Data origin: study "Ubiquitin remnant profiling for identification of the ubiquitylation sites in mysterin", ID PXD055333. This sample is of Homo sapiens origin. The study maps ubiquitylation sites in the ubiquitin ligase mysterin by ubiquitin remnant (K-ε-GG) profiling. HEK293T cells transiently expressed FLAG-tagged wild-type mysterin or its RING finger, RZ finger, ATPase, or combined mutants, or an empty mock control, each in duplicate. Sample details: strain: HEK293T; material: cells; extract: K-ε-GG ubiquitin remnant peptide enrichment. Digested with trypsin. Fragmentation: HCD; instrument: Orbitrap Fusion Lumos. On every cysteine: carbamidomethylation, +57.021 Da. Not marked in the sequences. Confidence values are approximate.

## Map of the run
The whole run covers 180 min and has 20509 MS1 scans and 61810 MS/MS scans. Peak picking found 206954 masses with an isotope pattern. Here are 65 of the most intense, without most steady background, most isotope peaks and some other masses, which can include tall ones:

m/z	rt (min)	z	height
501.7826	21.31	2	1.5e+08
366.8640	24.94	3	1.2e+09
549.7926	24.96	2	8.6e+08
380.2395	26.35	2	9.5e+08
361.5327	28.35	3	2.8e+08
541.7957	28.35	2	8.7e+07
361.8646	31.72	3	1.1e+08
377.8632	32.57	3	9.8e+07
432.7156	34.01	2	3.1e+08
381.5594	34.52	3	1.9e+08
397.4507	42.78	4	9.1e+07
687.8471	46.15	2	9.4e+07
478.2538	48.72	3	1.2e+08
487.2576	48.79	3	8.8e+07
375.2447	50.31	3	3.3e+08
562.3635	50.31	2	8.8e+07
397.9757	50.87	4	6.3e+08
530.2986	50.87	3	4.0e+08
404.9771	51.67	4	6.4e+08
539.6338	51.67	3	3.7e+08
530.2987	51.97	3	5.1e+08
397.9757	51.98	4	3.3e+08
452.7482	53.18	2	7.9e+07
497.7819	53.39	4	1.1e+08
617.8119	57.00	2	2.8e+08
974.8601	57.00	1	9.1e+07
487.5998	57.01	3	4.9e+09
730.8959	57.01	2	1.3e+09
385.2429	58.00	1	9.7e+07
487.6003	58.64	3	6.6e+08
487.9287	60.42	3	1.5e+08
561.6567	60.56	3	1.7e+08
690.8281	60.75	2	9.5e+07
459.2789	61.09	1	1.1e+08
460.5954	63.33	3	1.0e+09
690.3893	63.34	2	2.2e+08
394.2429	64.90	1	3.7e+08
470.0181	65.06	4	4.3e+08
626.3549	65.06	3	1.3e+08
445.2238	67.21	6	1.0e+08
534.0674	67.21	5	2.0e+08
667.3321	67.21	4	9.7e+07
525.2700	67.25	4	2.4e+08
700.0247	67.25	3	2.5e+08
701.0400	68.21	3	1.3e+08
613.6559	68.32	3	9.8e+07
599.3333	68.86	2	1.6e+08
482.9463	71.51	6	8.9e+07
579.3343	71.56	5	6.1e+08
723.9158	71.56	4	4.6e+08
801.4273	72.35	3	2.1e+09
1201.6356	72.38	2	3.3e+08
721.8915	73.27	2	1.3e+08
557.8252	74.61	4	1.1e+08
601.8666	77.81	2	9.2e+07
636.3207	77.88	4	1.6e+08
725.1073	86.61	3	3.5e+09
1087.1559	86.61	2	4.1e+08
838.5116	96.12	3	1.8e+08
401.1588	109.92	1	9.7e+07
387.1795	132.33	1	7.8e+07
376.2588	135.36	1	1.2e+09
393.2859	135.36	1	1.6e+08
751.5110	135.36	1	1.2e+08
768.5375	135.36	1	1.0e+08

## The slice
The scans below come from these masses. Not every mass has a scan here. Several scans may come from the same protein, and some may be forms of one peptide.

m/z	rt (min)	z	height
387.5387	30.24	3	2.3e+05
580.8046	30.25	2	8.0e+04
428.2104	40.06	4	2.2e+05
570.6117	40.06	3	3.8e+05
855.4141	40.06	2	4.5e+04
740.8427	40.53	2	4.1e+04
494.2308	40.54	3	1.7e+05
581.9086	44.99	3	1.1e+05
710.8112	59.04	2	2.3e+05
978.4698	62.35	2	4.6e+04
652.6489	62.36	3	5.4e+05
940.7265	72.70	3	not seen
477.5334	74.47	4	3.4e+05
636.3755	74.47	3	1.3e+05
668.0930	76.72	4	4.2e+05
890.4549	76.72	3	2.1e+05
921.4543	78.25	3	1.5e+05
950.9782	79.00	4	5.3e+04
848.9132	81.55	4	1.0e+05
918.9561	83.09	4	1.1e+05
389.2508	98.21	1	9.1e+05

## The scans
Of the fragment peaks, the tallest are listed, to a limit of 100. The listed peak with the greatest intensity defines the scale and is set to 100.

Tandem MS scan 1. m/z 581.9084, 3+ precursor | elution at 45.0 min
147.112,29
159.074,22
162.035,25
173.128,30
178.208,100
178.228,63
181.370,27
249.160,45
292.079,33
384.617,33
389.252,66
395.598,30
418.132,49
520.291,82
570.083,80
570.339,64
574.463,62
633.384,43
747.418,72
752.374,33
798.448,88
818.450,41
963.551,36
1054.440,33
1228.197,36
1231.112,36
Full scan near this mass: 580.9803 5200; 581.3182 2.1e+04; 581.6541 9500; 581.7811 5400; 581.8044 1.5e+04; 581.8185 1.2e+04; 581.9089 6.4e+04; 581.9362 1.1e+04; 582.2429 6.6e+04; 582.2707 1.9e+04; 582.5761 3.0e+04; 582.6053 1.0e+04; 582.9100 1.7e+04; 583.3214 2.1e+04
Fragment assignments: {"y_1 +K": 147.112, "y_2 +K(gg)": 389.252, "y_3 +M": 520.291, "y_4 +L": 633.384, "y_5 +N": 747.418, "y_6 +A": 818.450, "b_2 +MC": 292.079}
Peptide matches:
#1 MCACENCANLMK(gg)K (confidence 0.98)
Protein: E3 ubiquitin-protein ligase MIB1 (MIB1, Q86YT6)

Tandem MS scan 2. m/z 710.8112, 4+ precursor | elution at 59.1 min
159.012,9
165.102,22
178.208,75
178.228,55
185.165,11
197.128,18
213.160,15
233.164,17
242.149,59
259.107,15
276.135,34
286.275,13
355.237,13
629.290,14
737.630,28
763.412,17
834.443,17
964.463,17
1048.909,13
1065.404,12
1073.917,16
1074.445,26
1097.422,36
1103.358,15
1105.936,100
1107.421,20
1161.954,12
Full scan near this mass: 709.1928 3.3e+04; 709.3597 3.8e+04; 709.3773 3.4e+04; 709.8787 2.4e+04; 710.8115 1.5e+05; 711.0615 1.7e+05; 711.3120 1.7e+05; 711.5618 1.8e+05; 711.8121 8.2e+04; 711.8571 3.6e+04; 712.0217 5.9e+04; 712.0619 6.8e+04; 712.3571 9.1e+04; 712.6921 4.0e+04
Fragment assignments: {"y_5": 763.412, "y_6 +A": 834.443, "y_17++": 1105.936, "y_17+++": 737.630, "b_3 +AAV": 242.149, "b_4 +L": 355.237, "y_16-NH3++": 1048.909, "y_17-NH3++": 1097.422, "internal VL-CO": 185.165, "internal VL": 213.160, "internal FQ": 276.135}
Peptide matches:
#1 AAVLFQPCGHMCACENCANLM(ox)K(gg)K (confidence 0.55)
Protein: E3 ubiquitin-protein ligase MIB1 (MIB1, Q86YT6), if the peptide is right

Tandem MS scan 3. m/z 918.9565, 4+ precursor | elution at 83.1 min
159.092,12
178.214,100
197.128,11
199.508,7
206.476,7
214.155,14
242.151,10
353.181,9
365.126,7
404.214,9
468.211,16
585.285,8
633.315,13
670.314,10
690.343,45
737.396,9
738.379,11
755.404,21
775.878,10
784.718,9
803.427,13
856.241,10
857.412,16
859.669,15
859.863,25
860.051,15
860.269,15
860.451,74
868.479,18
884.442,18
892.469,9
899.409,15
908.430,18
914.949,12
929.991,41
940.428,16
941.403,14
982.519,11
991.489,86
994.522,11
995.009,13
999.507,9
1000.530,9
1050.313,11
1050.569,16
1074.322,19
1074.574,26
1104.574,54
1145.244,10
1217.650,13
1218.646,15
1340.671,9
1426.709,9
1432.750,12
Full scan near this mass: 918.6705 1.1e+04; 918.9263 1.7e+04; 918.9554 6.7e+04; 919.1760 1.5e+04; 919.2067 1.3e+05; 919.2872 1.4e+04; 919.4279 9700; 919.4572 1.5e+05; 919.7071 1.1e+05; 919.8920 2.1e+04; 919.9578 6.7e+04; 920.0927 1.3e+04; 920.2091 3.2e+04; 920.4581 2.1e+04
Fragment assignments: {"y_4": 404.214, "y_6 +TQ": 633.315, "y_7 +G": 690.343, "y_8 +L": 803.427, "y_9 +G": 860.451, "y_10 +M": 991.489, "y_11 +I": 1104.574, "y_12 +L": 1217.650, "y_14 +NT": 1432.750, "y_17++ +PSK(gg)": 929.991, "y_18++ +E": 994.522, "b_2 +QL": 242.151, "b_3-NH3": 353.181, "b_4-NH3": 468.211, "b_8-H2O": 940.428, "b_8-NH3": 941.403, "b_12-H2O++": 670.314, "b_16-NH3++": 899.409, "a_2": 214.155, "internal PSK(gg)NTL": 755.404, "imm. W": 159.092, "y_12 13C": 1218.646}
Peptide matches:
#1 QLQDMQDVGKVDAAWEPSK(gg)NTLIMGLGTQGAEK (confidence 0.90)
Protein: E3 ubiquitin-protein ligase MIB1 (MIB1, Q86YT6)

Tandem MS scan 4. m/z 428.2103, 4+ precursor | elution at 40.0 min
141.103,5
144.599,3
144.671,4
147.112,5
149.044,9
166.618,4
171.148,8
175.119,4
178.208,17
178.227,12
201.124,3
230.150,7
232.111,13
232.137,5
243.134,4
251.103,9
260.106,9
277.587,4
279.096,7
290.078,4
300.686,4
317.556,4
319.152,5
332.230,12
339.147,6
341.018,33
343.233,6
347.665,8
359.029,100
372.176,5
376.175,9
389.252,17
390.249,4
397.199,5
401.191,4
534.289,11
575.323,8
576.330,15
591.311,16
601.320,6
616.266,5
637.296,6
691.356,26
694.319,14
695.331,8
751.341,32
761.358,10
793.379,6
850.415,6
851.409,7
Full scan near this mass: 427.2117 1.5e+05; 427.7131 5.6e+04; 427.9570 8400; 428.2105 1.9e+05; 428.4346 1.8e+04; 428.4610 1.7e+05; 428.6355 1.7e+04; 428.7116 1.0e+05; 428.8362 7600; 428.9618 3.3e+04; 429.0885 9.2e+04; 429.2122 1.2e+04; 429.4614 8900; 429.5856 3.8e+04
Fragment assignments: {"y_1 +K": 147.112, "y_2 +K(gg)": 389.252, "y_4 +SD": 591.311, "y_5 +C": 751.341, "y_5++": 376.175, "y_6 +V": 850.415, "b_2 +TK": 230.150, "b_3 +I": 343.233, "b_5 +EE": 601.320, "b_6 +C": 761.358, "b_6-H2O++": 372.176}
Peptide matches:
#1 TKIEECVVCSDK(gg)K (confidence 0.98)
Protein: E3 ubiquitin-protein ligase MIB1 (MIB1, Q86YT6)

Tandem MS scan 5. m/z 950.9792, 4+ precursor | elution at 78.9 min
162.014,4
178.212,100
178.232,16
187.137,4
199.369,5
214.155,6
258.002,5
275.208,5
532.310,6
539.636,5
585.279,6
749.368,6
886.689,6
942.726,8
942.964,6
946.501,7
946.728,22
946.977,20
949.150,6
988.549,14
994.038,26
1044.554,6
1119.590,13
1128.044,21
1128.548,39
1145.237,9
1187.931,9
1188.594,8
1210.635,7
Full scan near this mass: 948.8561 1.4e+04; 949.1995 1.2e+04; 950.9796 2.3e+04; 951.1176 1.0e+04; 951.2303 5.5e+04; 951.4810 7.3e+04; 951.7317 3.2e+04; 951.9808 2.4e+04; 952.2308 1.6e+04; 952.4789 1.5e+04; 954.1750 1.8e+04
Relative to scan 3, the neutral mass is about 128.09 Da heavier. Shifted by that mass, divided by the ion's charge: that scan's y_4 to 532.310 (y_5 here), y_9 to 988.549 (y_10 here), y_10 to 1119.590 (y_11 here), y_17++ to 994.038 (y_18++ here).
Fragment assignments: {"y_2 +KK": 275.208, "y_5 +GAE": 532.310, "y_10": 988.549, "y_11 +M": 1119.590, "y_18++": 994.038, "a_2": 214.155, "prec-NH3++++": 946.728, "prec-NH3++++ 13C": 946.977}
Peptide matches:
#1 QLQDMQDVGKVDAAWEPSK(gg)NTLIMGLGTQGAEKK (confidence 0.60)
Protein: E3 ubiquitin-protein ligase MIB1 (MIB1, Q86YT6), if the peptide is right

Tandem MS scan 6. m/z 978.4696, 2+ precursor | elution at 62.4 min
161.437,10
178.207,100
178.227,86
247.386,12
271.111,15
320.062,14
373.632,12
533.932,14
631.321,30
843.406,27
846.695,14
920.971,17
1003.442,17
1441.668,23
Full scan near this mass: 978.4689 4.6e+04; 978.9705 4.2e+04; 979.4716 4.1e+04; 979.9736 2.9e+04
Fragment assignments: {"y_5": 631.321, "y_7 +PD": 843.406, "y_8 +C": 1003.442, "y_12": 1441.668}
Peptide matches:
#1 K(gg)GQSPLDLCPDPNLCK (confidence 0.90)
Protein: E3 ubiquitin-protein ligase MIB1 (MIB1, Q86YT6)

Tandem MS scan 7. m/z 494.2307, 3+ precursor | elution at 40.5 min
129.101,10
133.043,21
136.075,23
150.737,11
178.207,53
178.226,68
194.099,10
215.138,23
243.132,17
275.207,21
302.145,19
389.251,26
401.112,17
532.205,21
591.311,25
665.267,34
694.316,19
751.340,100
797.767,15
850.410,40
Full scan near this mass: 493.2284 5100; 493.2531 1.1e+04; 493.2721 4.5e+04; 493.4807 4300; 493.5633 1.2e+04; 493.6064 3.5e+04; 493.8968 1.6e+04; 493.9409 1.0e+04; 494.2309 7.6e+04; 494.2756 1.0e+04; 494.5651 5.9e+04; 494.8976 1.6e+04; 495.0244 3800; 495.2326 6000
Against scan 4, this peptide measures about 229.14 Da lighter. The peaks in common include that scan's y_2, y_4, y_5 and y_6. Shifted by that mass: that scan's b_6 to 532.205 (b_4 here).
Fragment assignments: {"y_2 +K(gg)K": 389.251, "y_4 +SD": 591.311, "y_5 +C": 751.340, "y_6 +V": 850.410, "b_2 +IE": 243.132, "b_4 +EC": 532.205, "y_1-H2O": 129.101, "a_2": 215.138, "imm. C(cam)": 133.043}
Peptide matches:
#1 IEECVVCSDK(gg)K (confidence 0.98)
Protein: E3 ubiquitin-protein ligase MIB1 (MIB1, Q86YT6)

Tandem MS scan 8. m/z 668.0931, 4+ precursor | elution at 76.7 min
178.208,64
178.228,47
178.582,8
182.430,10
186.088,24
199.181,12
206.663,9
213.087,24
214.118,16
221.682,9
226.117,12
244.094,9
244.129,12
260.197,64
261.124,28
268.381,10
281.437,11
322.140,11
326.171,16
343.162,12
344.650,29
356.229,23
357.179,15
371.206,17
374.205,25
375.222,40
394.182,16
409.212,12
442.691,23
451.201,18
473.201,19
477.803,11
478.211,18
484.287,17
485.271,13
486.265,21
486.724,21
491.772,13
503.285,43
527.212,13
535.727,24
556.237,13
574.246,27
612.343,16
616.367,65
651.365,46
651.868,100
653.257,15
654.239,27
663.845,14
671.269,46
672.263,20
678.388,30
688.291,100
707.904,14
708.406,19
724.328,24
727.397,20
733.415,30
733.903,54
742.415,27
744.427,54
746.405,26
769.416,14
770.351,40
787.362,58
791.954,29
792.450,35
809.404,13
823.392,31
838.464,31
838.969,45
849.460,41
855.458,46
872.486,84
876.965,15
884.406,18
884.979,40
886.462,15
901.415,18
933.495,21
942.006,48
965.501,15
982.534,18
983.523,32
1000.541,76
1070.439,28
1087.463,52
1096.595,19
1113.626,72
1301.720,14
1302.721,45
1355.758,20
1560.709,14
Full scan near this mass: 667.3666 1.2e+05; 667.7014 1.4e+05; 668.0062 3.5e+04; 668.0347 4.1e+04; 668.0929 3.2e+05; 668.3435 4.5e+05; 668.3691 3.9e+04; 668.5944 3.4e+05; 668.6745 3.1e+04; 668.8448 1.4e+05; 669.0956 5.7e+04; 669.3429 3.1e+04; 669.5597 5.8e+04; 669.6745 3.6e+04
Fragment assignments: {"y_2 +IK": 260.197, "y_3 +D": 375.222, "y_4 +Q": 503.285, "y_5 +L": 616.367, "y_6 +Q": 744.427, "y_7 +Q": 872.486, "y_8 +Q": 1000.541, "y_9 +L": 1113.626, "y_10 +K(gg)": 1355.758, "y_10++": 678.388, "y_11++ +Q": 742.415, "y_12++ +V": 791.954, "y_13++ +D": 849.460, "y_14++ +A": 884.979, "y_15++ +N": 942.006, "y_20+++": 809.404, "b_2 +DK": 244.129, "b_4 +DN": 473.201, "b_5 +T": 574.246, "b_6 +N": 688.291, "b_6++": 344.650, "b_7 +V": 787.362, "b_7++": 394.182, "b_8 +N": 901.415, "b_8++": 451.201, "b_9++ +A": 486.724, "b_10 +D": 1087.463, "y_4-H2O": 485.271, "y_4-NH3": 486.265, "y_6-NH3": 727.397, "y_7-NH3": 855.458, "y_8-H2O": 982.534, "y_8-NH3": 983.523, "y_8-H2O++": 491.772, "y_9-NH3": 1096.595, "y_11-H2O++": 733.415, "y_11-NH3++": 733.903, "y_15-NH3++": 933.495, "b_2-H2O": 226.117, "b_5-H2O": 556.237, "b_6-NH3": 671.269, "b_8-NH3++": 442.691, "b_9-NH3++": 478.211, "b_10-NH3": 1070.439, "b_10-NH3++": 535.727, "b_13-NH3++": 770.351, "prec-NH3++++": 663.845, "internal NA": 186.088, "internal NV": 214.118, "internal QD": 244.094, "internal DVQ": 343.162, "internal K(gg)L": 356.229, "internal LQD": 357.179, "internal QK(gg)": 371.206, "internal QK(gg)L": 484.287, "internal QK(gg)LQ": 612.343, "y_12++ 13C": 792.450}
Peptide matches:
#1 DKDNTNVNADVQK(gg)LQQQLQDIK (confidence 0.99)
Protein: E3 ubiquitin-protein ligase MIB1 (MIB1, Q86YT6)

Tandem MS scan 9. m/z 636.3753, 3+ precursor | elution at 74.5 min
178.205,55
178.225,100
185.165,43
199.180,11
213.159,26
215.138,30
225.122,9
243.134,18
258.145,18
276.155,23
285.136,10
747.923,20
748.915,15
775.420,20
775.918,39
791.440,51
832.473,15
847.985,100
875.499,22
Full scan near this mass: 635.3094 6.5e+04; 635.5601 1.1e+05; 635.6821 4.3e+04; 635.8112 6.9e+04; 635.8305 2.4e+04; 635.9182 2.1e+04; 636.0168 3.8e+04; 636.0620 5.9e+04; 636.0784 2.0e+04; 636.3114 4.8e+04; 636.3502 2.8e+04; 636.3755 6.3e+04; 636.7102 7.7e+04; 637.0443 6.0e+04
Fragment assignments: {"y_2 +EK": 276.155, "y_11++": 747.923, "y_12++ +S": 791.440, "y_13++ +L": 847.985, "b_2 +VL": 213.159, "y_2-H2O": 258.145, "a_2": 185.165}
Peptide matches:
#1 VLLSK(gg)LPRPWIVDEK (confidence 0.90)
Protein: E3 ubiquitin-protein ligase MIB1 (MIB1, Q86YT6)

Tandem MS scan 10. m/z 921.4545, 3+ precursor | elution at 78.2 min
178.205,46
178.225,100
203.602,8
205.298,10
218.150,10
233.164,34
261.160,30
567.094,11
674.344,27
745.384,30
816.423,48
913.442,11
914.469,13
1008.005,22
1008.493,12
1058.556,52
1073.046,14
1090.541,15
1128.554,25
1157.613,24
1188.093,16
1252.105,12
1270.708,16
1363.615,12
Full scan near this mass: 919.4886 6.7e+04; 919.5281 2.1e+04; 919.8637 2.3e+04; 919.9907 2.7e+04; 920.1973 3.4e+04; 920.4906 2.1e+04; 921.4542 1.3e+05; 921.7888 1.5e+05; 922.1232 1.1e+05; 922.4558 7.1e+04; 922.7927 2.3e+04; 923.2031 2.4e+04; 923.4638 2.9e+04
Fragment assignments: {"y_2 +AK": 218.150, "y_7": 674.344, "y_8 +A": 745.384, "y_9 +A": 816.423, "y_10 +K(gg)": 1058.556, "y_12 +LV": 1270.708, "y_19++": 1008.005, "b_2 +LF": 261.160, "b_20-H2O++": 1128.554, "a_2": 233.164}
Peptide matches:
#1 LFETQESGDLNEELVK(gg)AAANGDVAK (confidence 0.90)
Protein: E3 ubiquitin-protein ligase MIB1 (MIB1, Q86YT6)

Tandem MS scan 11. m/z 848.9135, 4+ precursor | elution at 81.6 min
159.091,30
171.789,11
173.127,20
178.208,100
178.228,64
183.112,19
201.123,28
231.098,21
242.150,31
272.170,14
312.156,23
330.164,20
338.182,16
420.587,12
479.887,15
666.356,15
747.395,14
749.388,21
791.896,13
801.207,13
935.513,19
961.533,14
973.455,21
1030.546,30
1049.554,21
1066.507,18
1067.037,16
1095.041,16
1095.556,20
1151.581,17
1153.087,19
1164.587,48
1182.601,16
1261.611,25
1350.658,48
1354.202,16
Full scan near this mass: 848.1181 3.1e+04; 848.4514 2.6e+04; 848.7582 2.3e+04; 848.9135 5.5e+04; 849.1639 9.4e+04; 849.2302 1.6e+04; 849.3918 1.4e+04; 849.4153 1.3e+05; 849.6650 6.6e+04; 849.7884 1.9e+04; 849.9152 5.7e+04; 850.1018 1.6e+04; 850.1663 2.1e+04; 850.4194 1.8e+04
Fragment assignments: {"y_2 +YR": 338.182, "y_7": 935.513, "y_8 +N": 1049.554, "y_9 +D": 1164.587, "y_10 +W": 1350.658, "y_18++": 1095.041, "b_2 +VT": 201.123, "b_3 +E": 330.164, "b_2-H2O": 183.112, "b_3-H2O": 312.156, "a_2": 173.127, "imm. W": 159.091}
Peptide matches:
#1 VTEIQDWSASSPHSAAYVLWDNGAK(gg)NLYR (confidence 0.90)
Protein: E3 ubiquitin-protein ligase MIB1 (MIB1, Q86YT6)

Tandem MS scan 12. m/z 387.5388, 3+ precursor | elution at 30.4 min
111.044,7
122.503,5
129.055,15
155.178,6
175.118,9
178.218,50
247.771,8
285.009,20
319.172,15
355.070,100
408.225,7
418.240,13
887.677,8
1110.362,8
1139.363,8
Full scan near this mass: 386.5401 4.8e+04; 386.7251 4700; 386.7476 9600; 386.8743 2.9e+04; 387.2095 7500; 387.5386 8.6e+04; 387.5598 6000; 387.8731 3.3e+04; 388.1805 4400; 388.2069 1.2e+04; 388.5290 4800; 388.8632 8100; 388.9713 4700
Fragment assignments: {"y_1 +R": 175.118, "y_3 +GS": 319.172, "y_4 +V": 418.240}
Peptide matches:
#1 EK(gg)VSGQVGSR (confidence 0.90)
Protein: E3 ubiquitin-protein ligase MIB1 (MIB1, Q86YT6)

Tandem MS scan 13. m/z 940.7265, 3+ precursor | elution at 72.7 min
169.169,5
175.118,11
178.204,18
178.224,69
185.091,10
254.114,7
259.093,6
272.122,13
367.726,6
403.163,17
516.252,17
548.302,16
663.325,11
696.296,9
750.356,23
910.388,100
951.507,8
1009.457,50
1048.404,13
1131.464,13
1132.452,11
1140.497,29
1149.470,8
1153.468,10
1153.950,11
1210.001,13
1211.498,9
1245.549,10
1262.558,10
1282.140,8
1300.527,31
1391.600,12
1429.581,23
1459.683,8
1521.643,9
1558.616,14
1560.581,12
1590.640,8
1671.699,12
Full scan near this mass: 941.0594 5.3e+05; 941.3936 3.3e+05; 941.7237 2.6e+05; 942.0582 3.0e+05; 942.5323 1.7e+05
Fragment assignments: {"y_1 +R": 175.118, "y_3 +MK(gg)": 548.302, "y_4 +D": 663.325, "y_5 +S": 750.356, "y_6 +C": 910.388, "y_7 +V": 1009.457, "y_8 +M": 1140.497, "y_9 +C": 1300.527, "y_10 +E": 1429.581, "y_11 +E": 1558.616, "y_12 +L": 1671.699, "b_2 +SP": 185.091, "b_3 +S": 272.122, "b_4 +M": 403.163, "b_5 +I": 516.252, "b_11": 1149.470, "b_12 +L": 1262.558, "b_13 +E": 1391.600, "b_3-H2O": 254.114, "b_11-H2O": 1131.464, "b_11-NH3": 1132.452, "internal EE": 259.093}
Peptide matches:
#1 SPSMISNDSETLEECMVCSDMK(gg)R (confidence 0.99)
Protein: E3 ubiquitin-protein ligase MIB1 (MIB1, Q86YT6)

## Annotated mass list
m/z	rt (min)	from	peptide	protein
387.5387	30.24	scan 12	EK(gg)VSGQVGSR	MIB1
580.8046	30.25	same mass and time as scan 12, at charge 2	EK(gg)VSGQVGSR	MIB1
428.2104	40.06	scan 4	TKIEECVVCSDK(gg)K	MIB1
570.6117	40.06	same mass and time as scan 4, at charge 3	TKIEECVVCSDK(gg)K	MIB1
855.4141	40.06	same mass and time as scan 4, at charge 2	TKIEECVVCSDK(gg)K	MIB1
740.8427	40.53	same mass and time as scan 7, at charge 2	IEECVVCSDK(gg)K	MIB1
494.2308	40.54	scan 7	IEECVVCSDK(gg)K	MIB1
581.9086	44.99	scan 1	MCACENCANLMK(gg)K	MIB1
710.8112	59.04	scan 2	AAVLFQPCGHMCACENCANLM(ox)K(gg)K (uncertain)	MIB1, if the peptide is right
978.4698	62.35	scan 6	K(gg)GQSPLDLCPDPNLCK	MIB1
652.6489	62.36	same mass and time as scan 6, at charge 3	K(gg)GQSPLDLCPDPNLCK	MIB1
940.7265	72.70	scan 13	SPSMISNDSETLEECMVCSDMK(gg)R	MIB1
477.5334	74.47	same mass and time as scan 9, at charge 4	VLLSK(gg)LPRPWIVDEK	MIB1
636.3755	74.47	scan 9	VLLSK(gg)LPRPWIVDEK	MIB1
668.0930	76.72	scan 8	DKDNTNVNADVQK(gg)LQQQLQDIK	MIB1
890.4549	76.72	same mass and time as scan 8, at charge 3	DKDNTNVNADVQK(gg)LQQQLQDIK	MIB1
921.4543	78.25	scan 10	LFETQESGDLNEELVK(gg)AAANGDVAK	MIB1
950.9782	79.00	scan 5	QLQDMQDVGKVDAAWEPSK(gg)NTLIMGLGTQGAEKK (uncertain)	MIB1, if the peptide is right
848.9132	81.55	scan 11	VTEIQDWSASSPHSAAYVLWDNGAK(gg)NLYR	MIB1
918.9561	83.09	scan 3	QLQDMQDVGKVDAAWEPSK(gg)NTLIMGLGTQGAEK	MIB1
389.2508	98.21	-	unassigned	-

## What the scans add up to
- Scans 1, 3, 4, 6, 7, 8, 9, 10, 11, 12 and 13: 11 peptides of E3 ubiquitin-protein ligase MIB1 (MIB1, Q86YT6). These scans cover residues 178-206, 422-446, 614-628, 717-749, 772-787, 795-827, 861-873, 884-896 and 937-958 of its 1006 residues. Scans 2 and 5 may belong here too.